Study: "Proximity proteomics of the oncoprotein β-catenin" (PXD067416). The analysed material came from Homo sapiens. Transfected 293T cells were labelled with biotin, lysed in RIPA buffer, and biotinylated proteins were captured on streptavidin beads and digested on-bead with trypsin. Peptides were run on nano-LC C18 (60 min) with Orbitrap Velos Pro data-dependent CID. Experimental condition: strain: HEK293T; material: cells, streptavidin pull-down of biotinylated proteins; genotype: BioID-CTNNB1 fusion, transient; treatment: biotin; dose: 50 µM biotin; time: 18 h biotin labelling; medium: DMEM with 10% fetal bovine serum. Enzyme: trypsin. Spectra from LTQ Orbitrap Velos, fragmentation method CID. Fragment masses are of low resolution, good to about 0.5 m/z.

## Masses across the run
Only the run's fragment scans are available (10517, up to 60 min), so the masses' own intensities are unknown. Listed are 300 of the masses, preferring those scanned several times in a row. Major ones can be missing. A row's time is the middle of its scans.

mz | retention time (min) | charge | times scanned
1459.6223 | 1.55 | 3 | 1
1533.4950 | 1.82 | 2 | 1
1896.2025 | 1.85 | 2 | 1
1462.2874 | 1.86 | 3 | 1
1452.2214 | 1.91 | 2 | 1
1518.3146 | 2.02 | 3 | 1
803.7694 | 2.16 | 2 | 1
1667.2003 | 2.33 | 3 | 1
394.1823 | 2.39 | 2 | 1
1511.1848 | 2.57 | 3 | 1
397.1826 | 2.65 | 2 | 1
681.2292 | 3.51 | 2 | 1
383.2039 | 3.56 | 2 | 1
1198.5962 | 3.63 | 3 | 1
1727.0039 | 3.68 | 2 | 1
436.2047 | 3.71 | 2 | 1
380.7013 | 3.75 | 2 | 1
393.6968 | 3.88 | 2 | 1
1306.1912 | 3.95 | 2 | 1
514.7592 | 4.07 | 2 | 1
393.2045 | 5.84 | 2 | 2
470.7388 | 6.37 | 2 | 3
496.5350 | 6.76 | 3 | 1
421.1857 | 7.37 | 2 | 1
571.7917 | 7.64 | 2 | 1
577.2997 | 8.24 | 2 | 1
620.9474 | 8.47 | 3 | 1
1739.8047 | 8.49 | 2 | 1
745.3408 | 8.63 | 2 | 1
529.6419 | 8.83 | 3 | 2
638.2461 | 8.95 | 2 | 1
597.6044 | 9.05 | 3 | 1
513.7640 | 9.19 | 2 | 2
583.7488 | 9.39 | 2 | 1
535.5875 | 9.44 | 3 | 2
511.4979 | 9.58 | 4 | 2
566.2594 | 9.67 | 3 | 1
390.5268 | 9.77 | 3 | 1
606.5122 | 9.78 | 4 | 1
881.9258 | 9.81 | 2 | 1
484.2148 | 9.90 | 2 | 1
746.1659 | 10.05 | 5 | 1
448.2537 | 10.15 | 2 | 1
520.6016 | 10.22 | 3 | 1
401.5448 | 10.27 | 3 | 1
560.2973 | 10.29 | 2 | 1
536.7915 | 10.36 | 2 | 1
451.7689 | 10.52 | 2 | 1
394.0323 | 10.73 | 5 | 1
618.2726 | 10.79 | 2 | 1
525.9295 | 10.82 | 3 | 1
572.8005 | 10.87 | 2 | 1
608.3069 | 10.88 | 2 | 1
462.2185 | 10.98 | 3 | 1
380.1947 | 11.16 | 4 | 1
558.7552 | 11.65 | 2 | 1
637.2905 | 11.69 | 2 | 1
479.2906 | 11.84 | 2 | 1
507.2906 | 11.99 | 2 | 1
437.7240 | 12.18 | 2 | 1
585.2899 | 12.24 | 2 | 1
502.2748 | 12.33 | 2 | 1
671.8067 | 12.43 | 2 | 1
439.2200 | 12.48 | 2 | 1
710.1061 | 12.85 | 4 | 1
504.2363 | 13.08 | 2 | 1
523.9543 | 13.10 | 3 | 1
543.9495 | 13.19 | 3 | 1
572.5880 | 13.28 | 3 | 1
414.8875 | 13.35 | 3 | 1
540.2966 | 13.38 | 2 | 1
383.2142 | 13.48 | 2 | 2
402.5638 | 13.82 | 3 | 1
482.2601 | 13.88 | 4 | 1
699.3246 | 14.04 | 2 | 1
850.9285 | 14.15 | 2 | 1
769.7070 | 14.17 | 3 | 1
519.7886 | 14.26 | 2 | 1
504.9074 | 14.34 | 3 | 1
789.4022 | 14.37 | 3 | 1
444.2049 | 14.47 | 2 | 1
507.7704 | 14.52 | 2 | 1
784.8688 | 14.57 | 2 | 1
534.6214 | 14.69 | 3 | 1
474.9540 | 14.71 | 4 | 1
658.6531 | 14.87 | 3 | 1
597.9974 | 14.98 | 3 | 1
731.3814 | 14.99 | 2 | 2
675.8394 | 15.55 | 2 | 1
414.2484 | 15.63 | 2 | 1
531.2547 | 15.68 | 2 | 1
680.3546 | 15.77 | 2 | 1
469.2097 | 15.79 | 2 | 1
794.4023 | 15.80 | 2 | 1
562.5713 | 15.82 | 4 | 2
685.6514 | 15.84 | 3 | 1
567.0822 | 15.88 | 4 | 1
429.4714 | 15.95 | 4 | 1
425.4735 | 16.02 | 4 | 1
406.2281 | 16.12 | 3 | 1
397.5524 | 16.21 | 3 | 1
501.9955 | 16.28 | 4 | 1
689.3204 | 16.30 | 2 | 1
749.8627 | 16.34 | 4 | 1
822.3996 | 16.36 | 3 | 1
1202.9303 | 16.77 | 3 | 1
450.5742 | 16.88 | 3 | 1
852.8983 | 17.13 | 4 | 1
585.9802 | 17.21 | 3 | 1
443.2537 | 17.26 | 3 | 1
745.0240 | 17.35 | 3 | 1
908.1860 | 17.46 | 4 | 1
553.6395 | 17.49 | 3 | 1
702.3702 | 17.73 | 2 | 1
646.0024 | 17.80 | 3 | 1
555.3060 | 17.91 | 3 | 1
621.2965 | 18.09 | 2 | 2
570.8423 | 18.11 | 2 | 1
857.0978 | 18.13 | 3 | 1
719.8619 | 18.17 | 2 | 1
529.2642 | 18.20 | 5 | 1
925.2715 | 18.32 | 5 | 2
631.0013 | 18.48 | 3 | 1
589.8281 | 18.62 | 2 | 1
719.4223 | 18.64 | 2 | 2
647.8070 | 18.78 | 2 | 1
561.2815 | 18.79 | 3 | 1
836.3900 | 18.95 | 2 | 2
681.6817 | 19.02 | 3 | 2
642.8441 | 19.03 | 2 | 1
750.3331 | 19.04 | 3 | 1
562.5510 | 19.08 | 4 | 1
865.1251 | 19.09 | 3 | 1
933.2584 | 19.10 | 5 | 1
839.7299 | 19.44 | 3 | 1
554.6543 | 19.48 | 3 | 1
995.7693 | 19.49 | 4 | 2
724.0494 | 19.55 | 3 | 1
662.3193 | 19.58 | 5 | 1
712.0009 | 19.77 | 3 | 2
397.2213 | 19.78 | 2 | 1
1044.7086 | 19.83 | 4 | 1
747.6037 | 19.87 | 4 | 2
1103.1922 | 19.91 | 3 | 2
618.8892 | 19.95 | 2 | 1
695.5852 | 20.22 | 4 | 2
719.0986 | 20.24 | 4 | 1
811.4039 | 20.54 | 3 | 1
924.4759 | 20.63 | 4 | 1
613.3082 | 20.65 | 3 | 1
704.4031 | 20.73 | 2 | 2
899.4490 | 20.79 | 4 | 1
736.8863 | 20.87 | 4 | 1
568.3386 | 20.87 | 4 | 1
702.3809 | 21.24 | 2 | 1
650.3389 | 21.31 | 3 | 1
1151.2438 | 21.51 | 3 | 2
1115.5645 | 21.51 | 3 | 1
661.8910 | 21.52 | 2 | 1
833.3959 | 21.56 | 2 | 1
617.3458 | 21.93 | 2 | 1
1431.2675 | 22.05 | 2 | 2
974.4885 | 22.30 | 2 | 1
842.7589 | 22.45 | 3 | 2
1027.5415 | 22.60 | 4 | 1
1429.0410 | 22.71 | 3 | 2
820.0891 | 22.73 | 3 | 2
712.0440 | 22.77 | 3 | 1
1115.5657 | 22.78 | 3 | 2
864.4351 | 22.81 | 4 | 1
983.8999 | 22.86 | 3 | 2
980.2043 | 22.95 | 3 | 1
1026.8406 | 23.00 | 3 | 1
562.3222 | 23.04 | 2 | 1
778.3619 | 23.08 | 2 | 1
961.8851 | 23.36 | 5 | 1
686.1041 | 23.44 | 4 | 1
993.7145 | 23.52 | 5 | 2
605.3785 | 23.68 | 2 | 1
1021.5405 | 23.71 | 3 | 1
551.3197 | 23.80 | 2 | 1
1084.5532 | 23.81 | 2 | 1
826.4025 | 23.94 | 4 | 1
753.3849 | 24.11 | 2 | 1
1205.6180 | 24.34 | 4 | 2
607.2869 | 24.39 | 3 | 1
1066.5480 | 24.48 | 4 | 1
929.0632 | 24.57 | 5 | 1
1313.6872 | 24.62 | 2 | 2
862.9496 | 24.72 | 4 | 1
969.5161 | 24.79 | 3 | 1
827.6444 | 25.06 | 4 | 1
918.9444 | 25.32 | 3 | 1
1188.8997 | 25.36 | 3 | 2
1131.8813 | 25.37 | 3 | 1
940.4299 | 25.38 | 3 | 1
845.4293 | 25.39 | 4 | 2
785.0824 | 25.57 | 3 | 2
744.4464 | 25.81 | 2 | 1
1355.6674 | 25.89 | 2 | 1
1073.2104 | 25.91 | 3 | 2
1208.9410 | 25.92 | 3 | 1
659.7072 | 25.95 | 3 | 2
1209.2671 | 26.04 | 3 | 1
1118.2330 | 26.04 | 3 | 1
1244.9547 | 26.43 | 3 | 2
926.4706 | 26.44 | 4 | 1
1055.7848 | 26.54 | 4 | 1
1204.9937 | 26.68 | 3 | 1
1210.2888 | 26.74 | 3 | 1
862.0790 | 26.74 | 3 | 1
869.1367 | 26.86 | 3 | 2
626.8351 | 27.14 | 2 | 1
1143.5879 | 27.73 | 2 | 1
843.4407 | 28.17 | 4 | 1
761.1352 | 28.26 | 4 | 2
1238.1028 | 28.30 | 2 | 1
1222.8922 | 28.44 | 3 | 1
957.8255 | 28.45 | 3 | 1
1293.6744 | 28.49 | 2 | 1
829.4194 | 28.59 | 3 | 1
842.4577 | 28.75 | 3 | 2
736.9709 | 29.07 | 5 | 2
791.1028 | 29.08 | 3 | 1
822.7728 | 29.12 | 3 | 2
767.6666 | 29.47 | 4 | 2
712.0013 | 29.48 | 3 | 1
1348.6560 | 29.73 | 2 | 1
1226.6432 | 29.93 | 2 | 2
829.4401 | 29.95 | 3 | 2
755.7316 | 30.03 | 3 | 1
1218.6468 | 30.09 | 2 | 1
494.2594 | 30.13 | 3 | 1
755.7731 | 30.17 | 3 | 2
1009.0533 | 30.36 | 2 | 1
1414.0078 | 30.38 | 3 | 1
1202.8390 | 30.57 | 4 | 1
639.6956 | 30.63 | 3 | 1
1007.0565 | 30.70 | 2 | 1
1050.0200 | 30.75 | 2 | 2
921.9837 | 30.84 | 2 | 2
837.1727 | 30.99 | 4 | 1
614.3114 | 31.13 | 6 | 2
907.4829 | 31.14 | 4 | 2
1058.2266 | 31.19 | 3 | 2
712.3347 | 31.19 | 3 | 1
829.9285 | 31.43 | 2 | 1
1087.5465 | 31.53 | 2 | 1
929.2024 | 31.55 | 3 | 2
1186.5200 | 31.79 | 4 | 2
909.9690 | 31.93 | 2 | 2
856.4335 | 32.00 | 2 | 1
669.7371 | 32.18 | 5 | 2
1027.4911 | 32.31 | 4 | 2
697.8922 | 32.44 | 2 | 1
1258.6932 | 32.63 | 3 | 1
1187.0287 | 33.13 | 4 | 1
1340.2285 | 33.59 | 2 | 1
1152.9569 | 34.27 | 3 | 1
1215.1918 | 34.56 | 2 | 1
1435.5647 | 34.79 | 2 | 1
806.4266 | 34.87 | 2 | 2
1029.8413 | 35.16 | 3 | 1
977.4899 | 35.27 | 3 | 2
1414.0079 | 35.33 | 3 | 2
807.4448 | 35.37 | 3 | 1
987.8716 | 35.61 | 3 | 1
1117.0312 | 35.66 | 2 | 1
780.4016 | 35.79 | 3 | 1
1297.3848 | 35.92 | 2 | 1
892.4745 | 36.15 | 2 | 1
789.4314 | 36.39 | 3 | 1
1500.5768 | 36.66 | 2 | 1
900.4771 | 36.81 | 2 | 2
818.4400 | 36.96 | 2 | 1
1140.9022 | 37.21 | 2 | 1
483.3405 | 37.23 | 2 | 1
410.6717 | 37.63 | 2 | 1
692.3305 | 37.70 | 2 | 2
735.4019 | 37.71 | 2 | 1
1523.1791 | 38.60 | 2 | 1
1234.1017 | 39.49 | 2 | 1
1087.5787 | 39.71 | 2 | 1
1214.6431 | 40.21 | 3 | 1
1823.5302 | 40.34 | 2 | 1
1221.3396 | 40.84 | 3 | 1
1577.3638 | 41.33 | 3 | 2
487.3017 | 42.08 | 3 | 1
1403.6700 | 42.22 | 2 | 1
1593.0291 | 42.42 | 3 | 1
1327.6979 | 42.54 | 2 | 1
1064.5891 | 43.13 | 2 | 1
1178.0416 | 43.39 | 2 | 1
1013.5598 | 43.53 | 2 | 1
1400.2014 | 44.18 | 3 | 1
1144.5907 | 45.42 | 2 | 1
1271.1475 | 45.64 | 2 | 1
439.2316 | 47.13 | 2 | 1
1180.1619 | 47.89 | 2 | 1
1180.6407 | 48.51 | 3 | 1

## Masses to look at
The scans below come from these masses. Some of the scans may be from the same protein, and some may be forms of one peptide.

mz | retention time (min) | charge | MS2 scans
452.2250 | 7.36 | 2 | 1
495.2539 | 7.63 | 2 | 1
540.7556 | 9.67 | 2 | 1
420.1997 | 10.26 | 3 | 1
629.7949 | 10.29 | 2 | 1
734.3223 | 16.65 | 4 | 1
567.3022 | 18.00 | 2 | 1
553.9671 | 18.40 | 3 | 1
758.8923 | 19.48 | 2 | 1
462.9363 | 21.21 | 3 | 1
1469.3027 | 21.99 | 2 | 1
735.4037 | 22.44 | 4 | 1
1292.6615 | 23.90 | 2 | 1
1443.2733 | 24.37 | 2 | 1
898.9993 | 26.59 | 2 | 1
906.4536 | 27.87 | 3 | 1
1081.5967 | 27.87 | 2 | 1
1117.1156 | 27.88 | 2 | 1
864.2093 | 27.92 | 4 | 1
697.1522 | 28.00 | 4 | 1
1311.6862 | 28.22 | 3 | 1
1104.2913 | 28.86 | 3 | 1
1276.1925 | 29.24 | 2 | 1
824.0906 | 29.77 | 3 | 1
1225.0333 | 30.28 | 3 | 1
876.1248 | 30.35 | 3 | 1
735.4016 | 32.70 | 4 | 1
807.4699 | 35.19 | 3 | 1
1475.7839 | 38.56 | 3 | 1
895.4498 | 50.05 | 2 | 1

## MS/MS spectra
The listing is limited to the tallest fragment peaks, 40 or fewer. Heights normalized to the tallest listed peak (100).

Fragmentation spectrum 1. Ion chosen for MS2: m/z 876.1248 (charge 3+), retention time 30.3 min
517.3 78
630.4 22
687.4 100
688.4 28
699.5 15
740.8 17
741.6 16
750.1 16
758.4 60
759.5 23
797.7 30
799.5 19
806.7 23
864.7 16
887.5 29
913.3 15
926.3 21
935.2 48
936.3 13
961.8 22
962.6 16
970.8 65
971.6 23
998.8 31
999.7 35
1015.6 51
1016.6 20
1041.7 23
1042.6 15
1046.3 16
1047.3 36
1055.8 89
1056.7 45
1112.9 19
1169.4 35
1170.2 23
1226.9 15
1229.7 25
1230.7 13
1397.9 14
Peptide: RVEESVVNQGWITLQEAGINLDR - 99%
Protein: Bifunctional ligase/repressor BirA (birA, P06709, Escherichia coli), a common contaminant
Annotated peaks: 687.4 -> y(6)+, 1055.8 -> b(19)++, 517.3 -> y(4)+, 970.8 -> b(17)++, 758.4 -> y(7)+, 1015.6 -> y(9)+, 935.2 -> b(16)++, 1169.4 -> b(21)++, 998.8 -> b(18)++, 797.7 -> b(14)-H2O++, 887.5 -> y(8)+, 688.4 -> y(6)+ isotope, 1229.7 -> y(11)+, 759.5 -> y(7)+ isotope, 1041.7 -> b(9)+, 806.7 -> b(14)++, 630.4 -> y(5)+, 1016.6 -> y(9)+ isotope, 799.5 -> b(7)+, 1112.9 -> b(20)++ or y(20)-H2O++, 750.1 -> b(13)++, 699.5 -> b(12)++, 1226.9 -> b(22)++ or y(22)-H2O++, 1042.6 -> b(9)+ isotope, 1397.9 -> b(12)+, 1230.7 -> y(11)+ isotope

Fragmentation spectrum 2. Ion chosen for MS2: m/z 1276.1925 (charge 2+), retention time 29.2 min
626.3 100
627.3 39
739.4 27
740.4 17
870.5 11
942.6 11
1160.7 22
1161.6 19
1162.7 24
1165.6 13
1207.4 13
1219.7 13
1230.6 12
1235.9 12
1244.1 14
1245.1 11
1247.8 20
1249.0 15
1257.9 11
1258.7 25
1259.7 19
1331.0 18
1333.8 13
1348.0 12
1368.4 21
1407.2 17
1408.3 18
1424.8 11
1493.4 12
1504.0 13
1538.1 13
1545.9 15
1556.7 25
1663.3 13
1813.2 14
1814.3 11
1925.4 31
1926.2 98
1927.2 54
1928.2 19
Peptide: no confident match

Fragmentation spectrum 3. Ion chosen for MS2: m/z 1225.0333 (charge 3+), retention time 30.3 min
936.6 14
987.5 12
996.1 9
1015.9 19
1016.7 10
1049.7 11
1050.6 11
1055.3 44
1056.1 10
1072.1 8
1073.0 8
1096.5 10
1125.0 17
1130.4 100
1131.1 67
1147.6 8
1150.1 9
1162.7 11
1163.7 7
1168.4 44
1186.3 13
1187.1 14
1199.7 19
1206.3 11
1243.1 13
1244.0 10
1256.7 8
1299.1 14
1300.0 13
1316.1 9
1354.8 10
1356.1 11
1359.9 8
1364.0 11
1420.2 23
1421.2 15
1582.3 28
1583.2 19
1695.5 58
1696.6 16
Peptide: GLLPEPNILQLLNN[Deamidated]LGPSASLQLLLNPLLHGSAGGK - 25%; else GLLPEPNILQLLN[Deamidated]NLGPSASLQLLLNPLLHGSAGGK - 15%; else GLLPEPNILQ[Deamidated]LLNNLGPSASLQLLLNPLLHGSAGGK - 10%; else GLLPEPNILQLLNNLGPSASLQ[Deamidated]LLLNPLLHGSAGGK - 10%
The fragments leave the site open.
Protein: Isoform 2 of Ribonucleoprotein PTB-binding 1 (RAVER1, Q8IY67-2) (or a close relative), if the peptide is right
Annotated peaks (top candidate): 1131.1 -> y(33)+++, 1695.5 -> y(33)++, 1055.3 -> y(31)+++, 1168.4 -> y(34)+++, 1582.3 -> y(31)++, 1420.2 -> y(28)++, 1015.9 -> y(21)++, 1199.7 -> b(23)++, 1187.1 -> y(24)++, 936.6 -> y(10)+, 1243.1 -> y(25)++, 987.5 -> y(20)++, 1364.0 -> y(27)++, 1206.3 -> y(35)+++, 1072.1 -> y(22)++

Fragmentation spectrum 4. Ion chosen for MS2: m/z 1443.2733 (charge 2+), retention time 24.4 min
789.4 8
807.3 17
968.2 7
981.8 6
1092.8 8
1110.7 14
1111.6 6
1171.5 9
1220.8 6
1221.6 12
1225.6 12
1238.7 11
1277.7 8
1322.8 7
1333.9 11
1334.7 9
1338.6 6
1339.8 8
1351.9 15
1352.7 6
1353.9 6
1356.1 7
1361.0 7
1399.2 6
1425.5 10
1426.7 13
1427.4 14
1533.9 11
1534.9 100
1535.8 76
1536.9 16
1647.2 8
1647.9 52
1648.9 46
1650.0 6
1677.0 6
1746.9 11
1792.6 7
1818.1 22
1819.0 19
Peptide: QILGQLDGGSVAVLPVIDSTN[Deamidated]QYLLDR - 35%
Protein: Bifunctional ligase/repressor BirA (birA, P06709, Escherichia coli), a common contaminant, if the peptide is right
Annotated peaks: 1534.9 -> y(13)+, 1535.8 -> y(13)+ isotope, 1647.9 -> y(14)+, 1648.9 -> y(14)+ isotope, 1818.1 -> y(16)+, 1819.0 -> y(16)+ isotope, 807.3 -> y(6)+ or b(8)-H2O+, 1351.9 -> b(14)+, 1110.7 -> y(9)+, 1225.6 -> y(10)+, 1221.6 -> b(13)-NH3+, 1333.9 -> b(14)-H2O+, 1746.9 -> y(15)+, 1238.7 -> b(13)+, 789.4 -> y(6)-H2O+, 1322.8 -> y(25)++, 1338.6 -> y(11)+, 1352.7 -> b(14)+ isotope, 1220.8 -> b(13)-H2O+

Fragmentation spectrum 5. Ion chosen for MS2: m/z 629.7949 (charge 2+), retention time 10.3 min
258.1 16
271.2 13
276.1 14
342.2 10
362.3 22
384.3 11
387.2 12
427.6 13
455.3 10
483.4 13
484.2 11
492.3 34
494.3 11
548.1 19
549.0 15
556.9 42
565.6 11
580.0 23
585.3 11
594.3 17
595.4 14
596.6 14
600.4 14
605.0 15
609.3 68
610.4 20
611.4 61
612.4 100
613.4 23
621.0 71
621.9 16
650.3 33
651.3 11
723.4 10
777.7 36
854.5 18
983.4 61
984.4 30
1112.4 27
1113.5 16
Peptide: RLSHDNMEEK - 99%
Protein: Serine/threonine-protein phosphatase 1 regulatory subunit 10 (PPP1R10, Q96QC0)
Annotated peaks: 621.0 -> p-H2O++, 609.3 -> b(5)+, 983.4 -> b(8)+, 556.9 -> b(9)++, 492.3 -> b(8)++, 650.3 -> y(5)+, 984.4 -> b(8)+ isotope, 1112.4 -> b(9)+, 362.3 -> b(6)++, 610.4 -> b(5)+ isotope, 854.5 -> b(7)+, 1113.5 -> b(9)+ isotope, 258.1 -> y(2)-H2O+, 276.1 -> y(2)+, 387.2 -> y(3)-H2O+, 651.3 -> y(5)+ isotope, 494.3 -> b(4)+, 723.4 -> b(6)+

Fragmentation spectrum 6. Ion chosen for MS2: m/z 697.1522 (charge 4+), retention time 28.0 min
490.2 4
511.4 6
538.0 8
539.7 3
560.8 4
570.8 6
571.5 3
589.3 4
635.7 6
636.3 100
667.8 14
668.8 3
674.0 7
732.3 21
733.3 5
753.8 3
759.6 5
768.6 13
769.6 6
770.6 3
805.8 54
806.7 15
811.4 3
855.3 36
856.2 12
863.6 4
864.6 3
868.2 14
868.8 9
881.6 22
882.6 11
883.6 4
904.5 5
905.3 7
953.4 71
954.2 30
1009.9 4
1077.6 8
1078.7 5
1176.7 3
Peptide: ALGLGVEQLPVVFEDVVLHQATILPK - 99%
Protein: Fatty acid synthase (FASN, P49327)
Annotated peaks: 953.4 -> y(17)++, 805.8 -> y(14)++, 855.3 -> y(15)++, 881.6 -> b(9)+, 732.3 -> y(13)++, 868.2 -> y(24)+++, 768.6 -> b(8)+, 882.6 -> b(9)+ isotope, 1077.6 -> b(11)+, 511.4 -> b(6)+, 769.6 -> b(8)+ isotope, 904.5 -> y(16)++, 1078.7 -> b(11)+ isotope, 1009.9 -> y(18)++, 863.6 -> b(9)-H2O+, 571.5 -> y(5)+, 1176.7 -> b(12)+

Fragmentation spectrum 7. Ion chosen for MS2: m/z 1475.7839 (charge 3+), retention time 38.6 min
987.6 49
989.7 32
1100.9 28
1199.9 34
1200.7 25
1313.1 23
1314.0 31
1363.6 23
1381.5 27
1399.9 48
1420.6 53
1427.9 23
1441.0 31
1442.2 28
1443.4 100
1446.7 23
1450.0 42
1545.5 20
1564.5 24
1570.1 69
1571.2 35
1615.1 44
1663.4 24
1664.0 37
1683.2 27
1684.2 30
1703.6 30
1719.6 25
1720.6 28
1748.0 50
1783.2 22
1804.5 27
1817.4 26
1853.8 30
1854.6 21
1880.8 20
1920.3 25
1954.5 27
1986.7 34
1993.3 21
Peptide: WFSPFGAN[Deamidated]LYLSMFWRLEQGPAAAIGLSLVIGIVMAEVLR picked at isotope +1 - 85%; else WFSPFGANLYLSMFWRLEQ[Deamidated]GPAAAIGLSLVIGIVMAEVLR picked at isotope +1 - 5%
Protein: Bifunctional ligase/repressor BirA (birA, P06709, Escherichia coli), a common contaminant
Annotated peaks (top candidate): 1570.1 -> y(15)+, 1748.0 -> b(32)++, 987.6 -> y(9)+, 1399.9 -> y(13)+, 1571.2 -> y(15)+ isotope, 1199.9 -> y(11)+, 1684.2 -> y(16)+ isotope, 1100.9 -> y(10)+, 1954.5 -> y(36)++, 1683.2 -> y(16)+, 1804.5 -> b(33)++, 1719.6 -> b(31)++, 1564.5 -> y(29)++, 1313.1 -> y(12)+, 1446.7 -> y(27)-H2O++, 1993.3 -> y(20)+, 1880.8 -> y(35)++

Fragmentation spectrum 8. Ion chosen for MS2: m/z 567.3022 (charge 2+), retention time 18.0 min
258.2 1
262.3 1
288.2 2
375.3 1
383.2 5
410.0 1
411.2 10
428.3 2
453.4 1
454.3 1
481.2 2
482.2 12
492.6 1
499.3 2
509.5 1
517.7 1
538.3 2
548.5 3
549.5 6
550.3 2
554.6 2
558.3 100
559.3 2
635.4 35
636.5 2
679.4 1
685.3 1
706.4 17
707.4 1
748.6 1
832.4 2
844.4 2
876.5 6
Peptide: QEGLAPYLSR - 99%
Protein: Bifunctional ligase/repressor BirA (birA, P06709, Escherichia coli), a common contaminant
Annotated peaks: 558.3 -> p-H2O++, 635.4 -> y(5)+, 706.4 -> y(6)+, 482.2 -> b(5)-NH3+, 411.2 -> b(4)-NH3+, 876.5 -> y(8)+, 499.3 -> b(5)+, 636.5 -> y(5)+ isotope, 844.4 -> a(8)+, 707.4 -> y(6)+ isotope

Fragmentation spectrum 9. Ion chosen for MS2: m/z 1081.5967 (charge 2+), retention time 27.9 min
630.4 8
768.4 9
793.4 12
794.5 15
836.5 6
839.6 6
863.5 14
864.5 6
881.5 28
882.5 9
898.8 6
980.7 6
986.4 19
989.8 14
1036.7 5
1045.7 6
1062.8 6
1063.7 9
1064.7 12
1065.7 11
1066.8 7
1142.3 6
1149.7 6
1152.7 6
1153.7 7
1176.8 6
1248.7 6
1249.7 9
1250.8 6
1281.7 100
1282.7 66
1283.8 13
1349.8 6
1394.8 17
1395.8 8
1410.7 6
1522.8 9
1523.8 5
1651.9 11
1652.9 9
Relative to scan 6, this peptide measures about 623.40 Da lighter. Shared peaks include scan 6's b(8)+, b(9)+ and b(12)+.
Peptide: ALGLGVEQLPVVFEDVVLHQ - 90%
Protein: Fatty acid synthase (FASN, P49327)
Annotated peaks: 1281.7 -> y(11)+, 1282.7 -> y(11)+ isotope, 881.5 -> b(9)+, 986.4 -> y(8)+, 1394.8 -> y(12)+, 863.5 -> b(9)-H2O+, 989.8 -> y(18)++, 1651.9 -> y(14)+, 882.5 -> b(9)+ isotope, 1652.9 -> y(14)+ isotope, 1522.8 -> y(13)+, 768.4 -> b(8)+, 1395.8 -> y(12)+ isotope, 1176.8 -> b(12)+, 839.6 -> y(7)+, 1523.8 -> y(13)+ isotope

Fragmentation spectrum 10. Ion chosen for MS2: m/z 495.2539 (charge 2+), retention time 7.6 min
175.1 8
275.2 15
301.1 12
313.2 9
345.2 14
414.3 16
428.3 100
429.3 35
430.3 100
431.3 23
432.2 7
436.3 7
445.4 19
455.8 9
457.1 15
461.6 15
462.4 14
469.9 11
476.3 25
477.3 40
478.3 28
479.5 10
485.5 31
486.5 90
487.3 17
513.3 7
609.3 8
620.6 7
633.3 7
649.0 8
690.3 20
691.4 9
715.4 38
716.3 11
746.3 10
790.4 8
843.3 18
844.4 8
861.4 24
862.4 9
Peptide: KDGEERQK - 99%
Protein: Ankyrin-3 (ANK3, Q12955) (or a close relative)
Annotated peaks: 430.3 -> b(4)+, 486.5 -> p-H2O++, 715.4 -> b(6)+, 861.4 -> y(7)+, 431.3 -> y(3)+, 843.3 -> b(7)+, 414.3 -> y(3)-NH3+, 275.2 -> y(2)+, 345.2 -> y(5)++, 301.1 -> b(3)+, 716.3 -> b(6)+ isotope, 746.3 -> y(6)+, 862.4 -> y(7)+ isotope, 432.2 -> y(3)+ isotope

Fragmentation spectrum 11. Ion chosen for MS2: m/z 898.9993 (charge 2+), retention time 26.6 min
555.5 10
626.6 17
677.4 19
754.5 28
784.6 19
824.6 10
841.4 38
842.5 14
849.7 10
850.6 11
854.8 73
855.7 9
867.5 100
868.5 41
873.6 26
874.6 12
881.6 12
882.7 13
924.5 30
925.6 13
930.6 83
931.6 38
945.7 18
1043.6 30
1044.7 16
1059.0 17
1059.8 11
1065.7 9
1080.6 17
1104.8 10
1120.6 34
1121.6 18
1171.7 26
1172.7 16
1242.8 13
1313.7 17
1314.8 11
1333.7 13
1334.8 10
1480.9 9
Peptide: GLIAEAAQLGPVGGVFNLA - 99%
Protein: Fatty acid synthase (FASN, P49327)
Annotated peaks: 867.5 -> b(9)+, 930.6 -> y(10)+, 868.5 -> b(9)+ isotope, 931.6 -> y(10)+ isotope, 1120.6 -> b(12)+, 1043.6 -> y(11)+, 924.5 -> b(10)+, 754.5 -> b(8)+, 873.6 -> y(9)+, 1171.7 -> y(12)+, 677.4 -> y(7)+, 1121.6 -> b(12)+ isotope, 1313.7 -> y(14)+, 1044.7 -> y(11)+ isotope, 1172.7 -> y(12)+ isotope, 1242.8 -> y(13)+, 925.6 -> b(10)+ isotope, 1333.7 -> b(15)+, 874.6 -> y(9)+ isotope, 1314.8 -> y(14)+ isotope, 850.6 -> b(9)-NH3+, 555.5 -> b(6)+, 1334.8 -> b(15)+ isotope, 1480.9 -> b(16)+

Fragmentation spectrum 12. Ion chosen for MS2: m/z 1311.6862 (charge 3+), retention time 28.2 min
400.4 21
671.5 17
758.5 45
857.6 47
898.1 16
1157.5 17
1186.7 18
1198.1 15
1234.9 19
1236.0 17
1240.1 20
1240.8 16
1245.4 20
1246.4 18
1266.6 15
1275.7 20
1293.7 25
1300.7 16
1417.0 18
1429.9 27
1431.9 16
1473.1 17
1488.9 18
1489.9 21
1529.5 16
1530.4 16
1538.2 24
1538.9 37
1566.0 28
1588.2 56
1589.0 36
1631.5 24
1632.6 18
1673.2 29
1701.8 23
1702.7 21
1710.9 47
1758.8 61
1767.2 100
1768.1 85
Peptide: HEGLPGLAVQ[Deamidated]WGAIGDVGILVETMSTNDTIVSGTLPQR - 40%; else HEGLPGLAVQWGAIGDVGILVETMSTNDTIVSGTLPQR picked at isotope +1 - 5%
Protein: Fatty acid synthase (FASN, P49327), if the peptide is right
Annotated peaks (top candidate): 1767.2 -> b(35)++, 1758.8 -> b(18)+, 1588.2 -> b(31)++, 857.6 -> y(8)+, 1710.9 -> b(34)++, 758.5 -> y(7)+, 1538.9 -> b(30)++, 1701.8 -> b(17)+ or b(34)-H2O++, 400.4 -> y(3)+, 1186.7 -> y(11)+, 1488.9 -> y(14)+, 1157.5 -> b(23)++ or y(22)-H2O++, 671.5 -> y(6)+, 1431.9 -> b(28)++, 1300.7 -> y(12)+, 1266.6 -> b(25)++

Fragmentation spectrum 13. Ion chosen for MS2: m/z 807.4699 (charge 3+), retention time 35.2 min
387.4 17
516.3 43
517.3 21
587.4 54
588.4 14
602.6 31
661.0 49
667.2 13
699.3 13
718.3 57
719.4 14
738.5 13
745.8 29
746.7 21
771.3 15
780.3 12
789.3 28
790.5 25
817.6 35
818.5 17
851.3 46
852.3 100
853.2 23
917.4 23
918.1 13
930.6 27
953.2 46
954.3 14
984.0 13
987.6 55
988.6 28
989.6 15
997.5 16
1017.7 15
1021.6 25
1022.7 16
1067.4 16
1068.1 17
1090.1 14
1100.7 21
Peptide: LEQGPAAAIGLSLVIGIVMAEVLR - 99%
Protein: Bifunctional ligase/repressor BirA (birA, P06709, Escherichia coli), a common contaminant
Annotated peaks: 852.3 -> b(18)++, 718.3 -> y(6)+, 987.6 -> y(9)+, 587.4 -> y(5)+, 661.0 -> b(14)++, 953.2 -> b(20)++, 516.3 -> y(4)+, 817.6 -> y(7)+, 602.6 -> b(13)-H2O++, 988.6 -> y(9)+ isotope, 930.6 -> y(8)+, 1021.6 -> b(11)+, 1100.7 -> y(10)+, 818.5 -> y(7)+ isotope, 387.4 -> y(3)+, 1022.7 -> b(11)+ isotope, 997.5 -> y(20)++, 1067.4 -> b(22)++, 1017.7 -> b(21)++, 719.4 -> y(6)+ isotope, 588.4 -> y(5)+ isotope, 738.5 -> b(8)+

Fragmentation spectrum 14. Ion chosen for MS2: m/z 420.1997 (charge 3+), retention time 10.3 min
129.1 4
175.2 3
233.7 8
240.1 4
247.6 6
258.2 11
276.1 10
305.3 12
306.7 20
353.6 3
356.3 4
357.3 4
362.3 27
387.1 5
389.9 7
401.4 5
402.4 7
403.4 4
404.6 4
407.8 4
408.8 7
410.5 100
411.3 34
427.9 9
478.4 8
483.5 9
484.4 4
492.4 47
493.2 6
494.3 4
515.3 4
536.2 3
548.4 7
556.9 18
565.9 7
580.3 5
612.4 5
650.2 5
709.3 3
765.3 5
The same neutral mass as scan 5, in a different charge state and at about the same time. Shared peaks include scan 5's b(6)++, b(8)++, b(9)++, y(2)+ and y(5)+.
Peptide: RLSHDNMEEK - 99%
Protein: Serine/threonine-protein phosphatase 1 regulatory subunit 10 (PPP1R10, Q96QC0)
Annotated peaks: 492.4 -> b(8)++, 362.3 -> b(6)++, 556.9 -> b(9)++, 305.3 -> b(5)++, 258.2 -> y(2)-H2O+, 276.1 -> y(2)+, 427.9 -> b(7)++, 247.6 -> b(4)++, 765.3 -> y(6)+, 387.1 -> y(3)-H2O+, 650.2 -> y(5)+, 357.3 -> b(3)+, 536.2 -> y(4)+

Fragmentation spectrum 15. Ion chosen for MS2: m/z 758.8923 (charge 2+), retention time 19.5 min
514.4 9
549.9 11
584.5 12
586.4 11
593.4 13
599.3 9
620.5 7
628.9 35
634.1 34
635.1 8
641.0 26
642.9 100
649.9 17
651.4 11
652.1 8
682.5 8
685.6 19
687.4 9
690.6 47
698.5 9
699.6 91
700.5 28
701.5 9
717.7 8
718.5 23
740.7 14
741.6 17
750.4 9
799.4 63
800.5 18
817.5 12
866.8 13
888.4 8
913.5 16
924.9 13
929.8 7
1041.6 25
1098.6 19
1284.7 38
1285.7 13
Compared with scan 1, the neutral mass is about 1109.58 Da lighter. The peaks in common include that scan's b(7)+, b(9)+ and b(12)++.
Peptide: RVEESVVNQGWIT - 99%
Protein: Bifunctional ligase/repressor BirA (birA, P06709, Escherichia coli), a common contaminant
Annotated peaks: 642.9 -> b(11)++, 699.6 -> b(12)++, 799.4 -> b(7)+, 1284.7 -> b(11)+, 1041.6 -> b(9)+, 718.5 -> y(6)+, 1098.6 -> b(10)+, 913.5 -> b(8)+, 1285.7 -> b(11)+ isotope, 817.5 -> y(7)+, 549.9 -> b(10)++, 586.4 -> y(5)-H2O+, 514.4 -> b(4)+, 682.5 -> b(6)-H2O+

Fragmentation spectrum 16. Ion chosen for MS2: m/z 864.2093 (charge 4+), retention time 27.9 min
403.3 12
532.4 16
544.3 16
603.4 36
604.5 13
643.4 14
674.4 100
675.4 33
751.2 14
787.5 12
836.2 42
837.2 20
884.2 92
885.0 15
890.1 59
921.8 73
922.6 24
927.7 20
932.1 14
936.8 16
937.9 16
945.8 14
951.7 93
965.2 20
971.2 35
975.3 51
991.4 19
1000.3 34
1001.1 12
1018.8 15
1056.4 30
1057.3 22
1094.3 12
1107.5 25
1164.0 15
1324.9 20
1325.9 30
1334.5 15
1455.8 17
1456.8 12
Peptide: VEESVVNQGWITLQEAGINLDRNTLAAMLIR - 90%
Protein: Bifunctional ligase/repressor BirA (birA, P06709, Escherichia coli), a common contaminant
Annotated peaks: 674.4 -> y(6)+, 836.2 -> y(15)++, 603.4 -> y(5)+, 971.2 -> y(26)+++, 1000.3 -> y(18)++, 675.4 -> y(6)+ isotope, 1056.4 -> y(19)++, 1107.5 -> y(20)++, 1455.8 -> b(13)+ or y(26)++, 937.9 -> y(25)+++, 532.4 -> y(4)+, 544.3 -> b(5)+, 1334.5 -> b(24)++, 1164.0 -> y(21)++, 643.4 -> b(6)+, 604.5 -> y(5)+ isotope, 787.5 -> y(7)+

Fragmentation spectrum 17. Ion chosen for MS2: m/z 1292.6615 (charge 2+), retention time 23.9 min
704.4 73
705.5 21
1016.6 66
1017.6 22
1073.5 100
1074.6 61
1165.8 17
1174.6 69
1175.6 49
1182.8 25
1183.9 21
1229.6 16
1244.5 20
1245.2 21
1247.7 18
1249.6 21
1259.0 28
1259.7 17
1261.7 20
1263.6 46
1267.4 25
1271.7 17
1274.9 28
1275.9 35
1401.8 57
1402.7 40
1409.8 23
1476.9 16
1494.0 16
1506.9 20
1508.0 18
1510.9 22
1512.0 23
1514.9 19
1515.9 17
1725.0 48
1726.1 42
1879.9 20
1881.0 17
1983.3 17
Peptide: MENILSGNPLLNLTGPSQPQANFK picked at isotope +1 - 60%; else MEN[Deamidated]ILSGNPLLNLTGPSQPQANFK - 10%; else MENILSGN[Deamidated]PLLNLTGPSQPQANFK - 5%; else MENILSGNPLLNLTGPSQ[Deamidated]PQANFK - 5%
Protein: Spliceosome-associated protein CWC15 homolog (CWC15, Q9P013), if the peptide is right
Annotated peaks (top candidate): 1073.5 -> y(10)+, 704.4 -> y(6)+, 1174.6 -> y(11)+, 1016.6 -> y(9)+, 1074.6 -> y(10)+ isotope, 1401.8 -> y(13)+, 1175.6 -> y(11)+ isotope, 1725.0 -> y(16)+, 1726.1 -> y(16)+ isotope, 1402.7 -> y(13)+ isotope, 1182.8 -> b(11)+, 1512.0 -> b(14)+ isotope, 1409.8 -> b(13)+, 1510.9 -> b(14)+, 1017.6 -> y(9)+ isotope, 1183.9 -> b(11)+ isotope, 705.5 -> y(6)+ isotope, 1879.9 -> b(18)+, 1514.9 -> y(14)+, 1983.3 -> y(19)+, 1515.9 -> y(14)+ isotope, 1881.0 -> b(18)+ isotope

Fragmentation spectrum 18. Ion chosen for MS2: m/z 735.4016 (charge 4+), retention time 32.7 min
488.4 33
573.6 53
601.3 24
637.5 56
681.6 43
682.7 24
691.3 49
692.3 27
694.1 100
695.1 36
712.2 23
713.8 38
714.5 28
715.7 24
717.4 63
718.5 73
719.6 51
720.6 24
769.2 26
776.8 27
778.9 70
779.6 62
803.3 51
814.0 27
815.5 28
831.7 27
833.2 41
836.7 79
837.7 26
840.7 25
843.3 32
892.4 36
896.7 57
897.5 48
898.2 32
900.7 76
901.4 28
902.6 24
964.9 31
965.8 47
Peptide: GIDKQGALLLEQDGIIKPWMGGEISLR picked at isotope +1 - 55%; else GIDKQGALLLEQ[Deamidated]DGIIKPWMGGEISLR - 15%; else GIDKQ[Deamidated]GALLLEQDGIIKPWMGGEISLR - 15%
Protein: Bifunctional ligase/repressor BirA (birA, P06709, Escherichia coli), a common contaminant
Annotated peaks (top candidate): 836.7 -> y(15)++, 900.7 -> y(16)++, 778.9 -> y(14)++, 691.3 -> b(13)++, 681.6 -> y(18)+++, 833.2 -> b(16)++, 488.4 -> y(4)+, 964.9 -> y(17)++, 776.8 -> b(15)++

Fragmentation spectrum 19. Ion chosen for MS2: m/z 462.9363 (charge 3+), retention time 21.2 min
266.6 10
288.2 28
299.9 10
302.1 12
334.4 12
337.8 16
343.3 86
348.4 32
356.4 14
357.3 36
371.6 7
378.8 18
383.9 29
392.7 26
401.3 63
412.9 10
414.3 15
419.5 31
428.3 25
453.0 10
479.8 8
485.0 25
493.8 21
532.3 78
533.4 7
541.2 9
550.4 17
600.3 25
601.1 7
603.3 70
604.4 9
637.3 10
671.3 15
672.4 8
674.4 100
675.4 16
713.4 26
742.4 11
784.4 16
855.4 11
Compared with scan 16, this peptide measures about 2067.02 Da lighter. Recurring here: scan 16's y(4)+, y(5)+ and y(6)+.
Peptide: LDRNTLAAMLIR - 99%
Protein: Bifunctional ligase/repressor BirA (birA, P06709, Escherichia coli), a common contaminant
Annotated peaks: 674.4 -> y(6)+, 532.3 -> y(4)+, 603.3 -> y(5)+, 401.3 -> y(3)+, 357.3 -> b(6)++ or a(3)+, 348.4 -> b(6)-H2O++, 383.9 -> b(7)-H2O++, 288.2 -> y(2)+, 392.7 -> b(7)++, 713.4 -> b(6)+, 600.3 -> b(5)+, 428.3 -> b(8)++, 493.8 -> b(9)++, 550.4 -> b(10)++, 675.4 -> y(6)+ isotope, 337.8 -> y(6)++, 784.4 -> b(7)+, 855.4 -> b(8)+, 266.6 -> y(4)++, 637.3 -> y(11)++, 604.4 -> y(5)+ isotope, 533.4 -> y(4)+ isotope, 601.1 -> b(5)+ isotope

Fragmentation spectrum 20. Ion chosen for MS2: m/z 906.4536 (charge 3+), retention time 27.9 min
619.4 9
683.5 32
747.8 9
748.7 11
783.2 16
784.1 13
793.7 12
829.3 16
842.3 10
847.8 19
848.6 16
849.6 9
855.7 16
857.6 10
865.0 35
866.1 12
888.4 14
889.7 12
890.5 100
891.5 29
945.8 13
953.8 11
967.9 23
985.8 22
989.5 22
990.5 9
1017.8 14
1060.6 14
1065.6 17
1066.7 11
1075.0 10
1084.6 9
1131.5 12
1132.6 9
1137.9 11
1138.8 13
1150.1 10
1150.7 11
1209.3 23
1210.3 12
Peptide: HSQDLAFLSMLN[Deamidated]DIAAVPATAMPFR - 55%; else HSQ[Deamidated]DLAFLSMLNDIAAVPATAMPFR - 25%
The fragments leave the site open.
Protein: Fatty acid synthase (FASN, P49327)
Annotated peaks (top candidate): 890.5 -> y(8)+, 865.0 -> b(16)++, 891.5 -> y(8)+ isotope, 989.5 -> y(9)+, 829.3 -> b(15)++, 1060.6 -> y(10)+, 1131.5 -> y(11)+, 1150.1 -> b(22)++, 1132.6 -> y(11)+ isotope, 990.5 -> y(9)+ isotope, 1084.6 -> b(21)++

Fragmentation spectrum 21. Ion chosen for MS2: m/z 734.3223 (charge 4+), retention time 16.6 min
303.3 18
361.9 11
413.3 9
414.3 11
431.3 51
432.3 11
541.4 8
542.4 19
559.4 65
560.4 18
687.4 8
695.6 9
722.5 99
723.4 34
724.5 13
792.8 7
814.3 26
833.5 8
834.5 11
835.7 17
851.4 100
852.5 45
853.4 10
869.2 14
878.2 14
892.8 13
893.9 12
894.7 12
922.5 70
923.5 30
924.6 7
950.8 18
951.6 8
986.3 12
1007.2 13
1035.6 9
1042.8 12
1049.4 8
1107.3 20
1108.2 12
Peptide: ESTTSEQ[Deamidated]SARMTAMDNASKNASEMIDK - 25%; else ESTTSEQSARMTAMDN[Deamidated]ASKNASEMIDK - 20%; else ESTTSEQSARMTAMDNASKN[Deamidated]ASEMIDK - 10%; else ESTTSEQSAR[Deamidated]MTAMDNASKNASEMIDK - 5%
The fragments leave the site open.
Protein: ATP synthase F(1) complex subunit gamma, mitochondrial (ATP5F1C, P36542), if the peptide is right
Annotated peaks (top candidate): 851.4 -> b(8)+, 722.5 -> y(6)+, 922.5 -> b(9)+, 852.5 -> b(8)+ isotope, 723.4 -> y(6)+ isotope, 923.5 -> b(9)+ isotope, 814.3 -> b(15)++, 1107.3 -> b(21)++, 950.8 -> b(18)++, 1007.2 -> y(18)++, 1042.8 -> y(19)++, 834.5 -> b(8)-NH3+, 361.9 -> y(6)++, 1035.6 -> y(9)+, 695.6 -> y(19)+++, 833.5 -> b(8)-H2O+

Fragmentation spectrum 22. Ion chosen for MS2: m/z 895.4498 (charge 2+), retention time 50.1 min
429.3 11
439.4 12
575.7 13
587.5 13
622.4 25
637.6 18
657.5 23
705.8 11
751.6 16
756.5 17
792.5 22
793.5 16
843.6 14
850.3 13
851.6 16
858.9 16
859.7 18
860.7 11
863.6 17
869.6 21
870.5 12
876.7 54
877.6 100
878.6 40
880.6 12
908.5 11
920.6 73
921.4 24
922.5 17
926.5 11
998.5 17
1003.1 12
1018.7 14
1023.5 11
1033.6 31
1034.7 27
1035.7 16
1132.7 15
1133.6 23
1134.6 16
Peptide: TGDAAQIVIGAGINMAMR picked at isotope +1 - 80%
Protein: Bifunctional ligase/repressor BirA (birA, P06709, Escherichia coli), a common contaminant, if the peptide is right
Annotated peaks: 920.6 -> y(9)+, 1033.6 -> y(10)+, 622.4 -> y(5)+, 921.4 -> y(9)+ isotope, 657.5 -> b(7)+, 792.5 -> y(7)+, 869.6 -> b(9)+, 756.5 -> b(8)+, 863.6 -> y(8)+, 851.6 -> b(9)-H2O+, 1132.7 -> y(11)+, 870.5 -> b(9)+ isotope, 926.5 -> b(10)+

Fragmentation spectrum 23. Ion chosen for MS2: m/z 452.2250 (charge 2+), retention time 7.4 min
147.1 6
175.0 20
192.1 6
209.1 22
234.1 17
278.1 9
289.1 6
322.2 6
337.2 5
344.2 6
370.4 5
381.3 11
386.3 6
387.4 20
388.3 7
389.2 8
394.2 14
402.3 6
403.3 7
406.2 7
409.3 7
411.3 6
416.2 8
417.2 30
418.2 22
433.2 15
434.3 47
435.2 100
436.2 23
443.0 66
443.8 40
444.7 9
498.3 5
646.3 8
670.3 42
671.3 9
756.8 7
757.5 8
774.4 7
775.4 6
Peptide: QEQELEK - 90%
Protein: Histone deacetylase 4 (HDAC4, P56524)
Annotated peaks: 443.0 -> p-H2O++, 646.3 -> y(5)+, 389.2 -> y(3)+, 147.1 -> y(1)+, 386.3 -> b(3)+, 498.3 -> b(4)-NH3+

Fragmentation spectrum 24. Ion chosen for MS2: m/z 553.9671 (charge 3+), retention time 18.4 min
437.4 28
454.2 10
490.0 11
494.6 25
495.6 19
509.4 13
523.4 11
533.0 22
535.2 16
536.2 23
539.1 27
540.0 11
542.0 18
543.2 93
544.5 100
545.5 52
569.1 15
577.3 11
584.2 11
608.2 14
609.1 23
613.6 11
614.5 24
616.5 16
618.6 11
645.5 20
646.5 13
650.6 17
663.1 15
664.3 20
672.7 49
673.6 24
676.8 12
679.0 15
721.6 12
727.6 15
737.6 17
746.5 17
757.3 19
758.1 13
Peptide: WEKLDNFIN[Deamidated]RPVK - 45%; else WEKLDN[Deamidated]FINRPVK - 25%
The fragments leave the site open.
Protein: Bifunctional ligase/repressor BirA (birA, P06709, Escherichia coli), a common contaminant, if the peptide is right
Annotated peaks (top candidate): 672.7 -> b(5)+ or y(11)++, 614.5 -> y(5)+, 609.1 -> y(10)++, 737.6 -> y(12)++, 727.6 -> y(6)+

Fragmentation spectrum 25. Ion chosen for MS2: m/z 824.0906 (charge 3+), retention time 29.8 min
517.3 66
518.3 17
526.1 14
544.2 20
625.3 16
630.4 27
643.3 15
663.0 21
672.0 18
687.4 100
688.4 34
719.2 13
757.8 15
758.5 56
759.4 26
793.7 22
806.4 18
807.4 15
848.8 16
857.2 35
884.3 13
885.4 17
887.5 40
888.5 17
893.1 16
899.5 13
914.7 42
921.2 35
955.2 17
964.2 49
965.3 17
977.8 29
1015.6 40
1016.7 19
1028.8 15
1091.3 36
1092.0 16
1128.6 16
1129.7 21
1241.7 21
Against scan 1, this peptide measures about 156.10 Da lighter. Shared peaks include that scan's y(4)+, y(5)+, y(6)+, y(7)+, y(8)+ and y(9)+. Shifted by that mass, divided by the ion's charge: that scan's b(7)+ to 643.3 (b(6)+ here), b(9)+ to 885.4 (b(8)+ here), b(12)+ to 1241.7 (b(11)+ here), b(16)++ to 857.2 (b(15)++ here), b(18)++ to 921.2 (b(17)++ here).
Peptide: VEESVVNQGWITLQEAGINLDR - 99%
Protein: Bifunctional ligase/repressor BirA (birA, P06709, Escherichia coli), a common contaminant
Annotated peaks: 687.4 -> y(6)+, 517.3 -> y(4)+, 758.5 -> y(7)+, 964.2 -> y(17)++, 914.7 -> y(16)++, 1015.6 -> y(9)+, 887.5 -> y(8)+, 1091.3 -> b(20)++, 921.2 -> b(17)++, 857.2 -> b(15)++, 688.4 -> y(6)+ isotope, 977.8 -> b(18)++, 630.4 -> y(5)+, 759.4 -> y(7)+ isotope, 793.7 -> y(14)++, 663.0 -> b(12)-H2O++ or y(12)-H2O++, 1241.7 -> b(11)+, 544.2 -> b(5)+, 1016.7 -> y(9)+ isotope, 672.0 -> y(12)++ or b(12)++, 888.5 -> y(8)+ isotope, 518.3 -> y(4)+ isotope, 885.4 -> b(8)+, 955.2 -> y(17)-H2O++, 1128.6 -> b(10)+ or y(10)+, 625.3 -> b(6)-H2O+, 643.3 -> b(6)+

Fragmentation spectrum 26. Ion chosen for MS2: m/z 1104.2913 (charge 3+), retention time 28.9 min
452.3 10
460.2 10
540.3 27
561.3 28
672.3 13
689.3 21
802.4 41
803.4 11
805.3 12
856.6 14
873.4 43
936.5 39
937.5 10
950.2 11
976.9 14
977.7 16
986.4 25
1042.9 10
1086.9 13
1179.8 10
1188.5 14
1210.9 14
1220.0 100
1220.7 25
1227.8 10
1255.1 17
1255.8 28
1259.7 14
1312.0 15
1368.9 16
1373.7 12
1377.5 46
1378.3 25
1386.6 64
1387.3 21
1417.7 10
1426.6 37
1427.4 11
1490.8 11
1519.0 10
Peptide: QGLLGAPPAMPLLNGPALSTALLQLALQTQGQK - 90%
Protein: Isoform 2 of Ribonucleoprotein PTB-binding 1 (RAVER1, Q8IY67-2) (or a close relative)
Annotated peaks: 1220.0 -> b(25)++, 1386.6 -> y(27)++, 1377.5 -> y(27)-H2O++, 873.4 -> y(8)+, 802.4 -> y(7)+, 936.5 -> b(10)+, 1426.6 -> b(29)++, 561.3 -> y(5)+, 540.3 -> b(6)+, 986.4 -> y(9)+ or b(21)++, 689.3 -> y(6)+, 1255.1 -> b(26)++, 1312.0 -> b(27)++, 856.6 -> b(18)++, 1210.9 -> b(25)-H2O++, 1259.7 -> b(13)+, 1188.5 -> y(23)++, 672.3 -> y(6)-NH3+, 805.3 -> b(9)+, 1373.7 -> b(14)+, 803.4 -> y(7)+ isotope, 1490.8 -> b(30)++, 1227.8 -> y(11)+, 937.5 -> b(10)+ isotope, 1519.0 -> b(31)++, 460.2 -> y(4)+, 1042.9 -> b(22)++, 452.3 -> b(5)-NH3+

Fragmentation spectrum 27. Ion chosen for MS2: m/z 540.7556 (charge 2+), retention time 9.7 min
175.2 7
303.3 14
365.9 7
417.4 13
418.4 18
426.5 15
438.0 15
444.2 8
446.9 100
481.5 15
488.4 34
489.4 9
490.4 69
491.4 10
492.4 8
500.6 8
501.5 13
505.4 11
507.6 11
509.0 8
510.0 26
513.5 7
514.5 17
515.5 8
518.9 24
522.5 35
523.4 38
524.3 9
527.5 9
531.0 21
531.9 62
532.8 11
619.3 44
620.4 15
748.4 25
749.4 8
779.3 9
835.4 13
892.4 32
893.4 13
Peptide: TSGSEMANKR - 90%
Protein: Transcriptional regulator Kaiso (ZBTB33, Q86T24)
Annotated peaks: 446.9 -> y(8)++, 490.4 -> y(9)++, 531.9 -> p-H2O++, 619.3 -> y(5)+, 488.4 -> y(4)+, 892.4 -> y(8)+, 748.4 -> y(6)+, 418.4 -> y(7)++, 620.4 -> y(5)+ isotope, 303.3 -> y(2)+, 893.4 -> y(8)+ isotope, 417.4 -> y(3)+, 835.4 -> y(7)+, 489.4 -> y(4)+ isotope, 749.4 -> y(6)+ isotope, 444.2 -> b(5)-H2O+, 365.9 -> y(6)-H2O++, 175.2 -> y(1)+

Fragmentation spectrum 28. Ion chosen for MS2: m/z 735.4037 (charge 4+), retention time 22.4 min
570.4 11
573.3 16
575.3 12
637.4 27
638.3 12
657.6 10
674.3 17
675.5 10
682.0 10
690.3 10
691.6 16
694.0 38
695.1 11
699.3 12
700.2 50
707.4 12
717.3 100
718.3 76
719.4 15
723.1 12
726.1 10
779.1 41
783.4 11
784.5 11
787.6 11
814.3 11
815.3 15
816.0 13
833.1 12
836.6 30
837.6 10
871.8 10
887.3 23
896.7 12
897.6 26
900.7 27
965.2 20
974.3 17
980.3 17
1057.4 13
Peptide: GIDKQGALLLEQDGIIKPWMGGEISLR picked at isotope +1 - 80%; else GIDKQ[Deamidated]GALLLEQDGIIKPWMGGEISLR - 5%
Deamidation and a 13C precursor both add about 1 Da.
Protein: Bifunctional ligase/repressor BirA (birA, P06709, Escherichia coli), a common contaminant
Annotated peaks (top candidate): 779.1 -> y(14)++, 694.0 -> y(12)++, 836.6 -> y(15)++, 900.7 -> y(16)++, 965.2 -> y(17)++, 674.3 -> y(6)+, 691.6 -> b(13)++, 833.1 -> b(16)++, 783.4 -> b(8)+

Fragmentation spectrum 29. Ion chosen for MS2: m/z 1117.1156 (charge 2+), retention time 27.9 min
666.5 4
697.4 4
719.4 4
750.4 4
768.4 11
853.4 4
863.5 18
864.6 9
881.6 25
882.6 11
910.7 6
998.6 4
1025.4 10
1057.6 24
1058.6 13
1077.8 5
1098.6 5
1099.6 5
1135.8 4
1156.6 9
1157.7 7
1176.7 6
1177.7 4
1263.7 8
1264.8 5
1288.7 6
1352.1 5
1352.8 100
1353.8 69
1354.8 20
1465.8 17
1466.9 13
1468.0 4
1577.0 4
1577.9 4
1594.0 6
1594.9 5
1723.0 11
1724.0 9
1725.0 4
Relative to scan 9, this peptide measures about 71.04 Da heavier. The peaks in common include that scan's b(8)+, b(9)+ and b(12)+. Shifted by that mass: scan 9's y(7)+ to 910.7 (y(8)+ here), y(8)+ to 1057.6 (y(9)+ here), y(11)+ to 1352.8 (y(12)+ here), y(12)+ to 1465.8 (y(13)+ here), y(13)+ to 1594.0 (y(14)+ here).
Peptide: ALGLGVEQLPVVFEDVVLHQA - 90%
Protein: Fatty acid synthase (FASN, P49327)
Annotated peaks: 1352.8 -> y(12)+, 1353.8 -> y(12)+ isotope, 881.6 -> b(9)+, 1057.6 -> y(9)+, 863.5 -> b(9)-H2O+, 1465.8 -> y(13)+, 1466.9 -> y(13)+ isotope, 1058.6 -> y(9)+ isotope, 1723.0 -> y(15)+, 768.4 -> b(8)+, 882.6 -> b(9)+ isotope, 1025.4 -> y(19)++, 1156.6 -> y(10)+, 1724.0 -> y(15)+ isotope, 1157.7 -> y(10)+ isotope, 1176.7 -> b(12)+, 910.7 -> y(8)+, 1594.0 -> y(14)+, 1594.9 -> y(14)+ isotope, 1077.8 -> b(11)+, 666.5 -> y(6)+, 750.4 -> b(8)-H2O+, 1577.0 -> y(14)-NH3+, 1177.7 -> b(12)+ isotope, 1577.9 -> y(14)-NH3+ isotope

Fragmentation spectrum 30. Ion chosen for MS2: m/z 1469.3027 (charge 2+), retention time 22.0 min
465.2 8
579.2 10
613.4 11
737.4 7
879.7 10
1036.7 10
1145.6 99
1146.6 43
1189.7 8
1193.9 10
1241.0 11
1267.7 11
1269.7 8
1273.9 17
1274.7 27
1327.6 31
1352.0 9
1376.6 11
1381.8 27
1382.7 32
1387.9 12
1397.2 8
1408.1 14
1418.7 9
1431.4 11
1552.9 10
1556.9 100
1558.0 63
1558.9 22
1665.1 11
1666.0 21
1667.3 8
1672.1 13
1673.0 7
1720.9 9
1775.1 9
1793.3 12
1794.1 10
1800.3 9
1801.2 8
Peptide: GIDKQGALLLEQDGIIKPWMGGEISLR - 60%
Protein: Bifunctional ligase/repressor BirA (birA, P06709, Escherichia coli), a common contaminant, if the peptide is right
Annotated peaks: 1556.9 -> y(14)+, 1145.6 -> y(10)+, 1558.0 -> y(14)+ isotope, 1146.6 -> y(10)+ isotope, 1381.8 -> b(13)+, 1273.9 -> y(11)+, 1672.1 -> y(15)+, 1793.3 -> b(17)+, 1665.1 -> b(16)+, 879.7 -> b(9)-NH3+, 1794.1 -> b(17)+ isotope, 1800.3 -> y(16)+, 1775.1 -> b(17)-H2O+, 1189.7 -> y(22)-H2O++, 1801.2 -> y(16)+ isotope, 1673.0 -> y(15)+ isotope

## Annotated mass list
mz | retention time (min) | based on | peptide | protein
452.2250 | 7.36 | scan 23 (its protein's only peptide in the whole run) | QEQELEK | HDAC4 (rests on one peptide)
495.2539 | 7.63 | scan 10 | KDGEERQK | ANK3 (or a close relative)
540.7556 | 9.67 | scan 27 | TSGSEMANKR | ZBTB33
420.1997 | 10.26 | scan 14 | RLSHDNMEEK | PPP1R10
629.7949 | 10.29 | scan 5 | RLSHDNMEEK | PPP1R10
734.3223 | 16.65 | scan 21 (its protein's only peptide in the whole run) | ESTTSEQ[Deamidated]SARMTAMDNASKNASEMIDK (only a guess) | ATP5F1C, if the peptide is right (rests on one peptide)
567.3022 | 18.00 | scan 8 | QEGLAPYLSR | birA of Escherichia coli, a contaminant
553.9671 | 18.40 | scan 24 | WEKLDNFIN[Deamidated]RPVK (only a guess) | birA of Escherichia coli, a contaminant, if the peptide is right
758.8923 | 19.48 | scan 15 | RVEESVVNQGWIT | birA of Escherichia coli, a contaminant
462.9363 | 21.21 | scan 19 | LDRNTLAAMLIR | birA of Escherichia coli, a contaminant
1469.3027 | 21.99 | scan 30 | GIDKQGALLLEQDGIIKPWMGGEISLR (uncertain) | birA of Escherichia coli, a contaminant, if the peptide is right
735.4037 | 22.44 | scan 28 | GIDKQGALLLEQDGIIKPWMGGEISLR picked at isotope +1 (uncertain) | birA of Escherichia coli, a contaminant
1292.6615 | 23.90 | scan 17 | MENILSGNPLLNLTGPSQPQANFK picked at isotope +1 (uncertain) | CWC15, if the peptide is right
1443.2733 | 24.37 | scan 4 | QILGQLDGGSVAVLPVIDSTN[Deamidated]QYLLDR (only a guess) | birA of Escherichia coli, a contaminant, if the peptide is right
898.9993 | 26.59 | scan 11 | GLIAEAAQLGPVGGVFNLA | FASN
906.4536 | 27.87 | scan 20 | HSQDLAFLSMLN[Deamidated]DIAAVPATAMPFR (site uncertain) | FASN
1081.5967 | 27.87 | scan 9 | ALGLGVEQLPVVFEDVVLHQ | FASN
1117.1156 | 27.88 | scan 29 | ALGLGVEQLPVVFEDVVLHQA | FASN
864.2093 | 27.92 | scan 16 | VEESVVNQGWITLQEAGINLDRNTLAAMLIR | birA of Escherichia coli, a contaminant
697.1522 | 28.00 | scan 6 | ALGLGVEQLPVVFEDVVLHQATILPK | FASN
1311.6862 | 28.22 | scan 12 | HEGLPGLAVQ[Deamidated]WGAIGDVGILVETMSTNDTIVSGTLPQR (only a guess) | FASN, if the peptide is right
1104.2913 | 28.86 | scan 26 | QGLLGAPPAMPLLNGPALSTALLQLALQTQGQK | RAVER1 (or a close relative)
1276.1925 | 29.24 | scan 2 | no label | -
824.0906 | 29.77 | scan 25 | VEESVVNQGWITLQEAGINLDR | birA of Escherichia coli, a contaminant
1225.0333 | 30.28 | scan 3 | GLLPEPNILQLLNN[Deamidated]LGPSASLQLLLNPLLHGSAGGK (only a guess) | RAVER1 (or a close relative), if the peptide is right
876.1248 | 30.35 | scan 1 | RVEESVVNQGWITLQEAGINLDR | birA of Escherichia coli, a contaminant
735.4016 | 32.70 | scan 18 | GIDKQGALLLEQDGIIKPWMGGEISLR picked at isotope +1 (modification uncertain) | birA of Escherichia coli, a contaminant
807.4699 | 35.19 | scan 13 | LEQGPAAAIGLSLVIGIVMAEVLR | birA of Escherichia coli, a contaminant
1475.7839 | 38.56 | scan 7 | WFSPFGAN[Deamidated]LYLSMFWRLEQGPAAAIGLSLVIGIVMAEVLR picked at isotope +1 | birA of Escherichia coli, a contaminant
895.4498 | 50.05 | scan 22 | TGDAAQIVIGAGINMAMR picked at isotope +1 (uncertain) | birA of Escherichia coli, a contaminant, if the peptide is right

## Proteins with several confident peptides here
- Scans 1, 7, 8, 13, 15, 16, 18, 19, 25 and 28: 9 peptides of Bifunctional ligase/repressor BirA (birA, P06709, Escherichia coli), a common contaminant. These scans cover residues 123-162, 213-244, 255-264 and 291-317 of its 321 residues. Scans 4, 22, 24 and 30 may belong here too.
- Scans 6, 9, 11, 20 and 29: 5 peptides of Fatty acid synthase (FASN, P49327). These scans cover residues 444-468, 902-927 and 1954-1972 of its 2511 residues. Scan 12 may belong here too.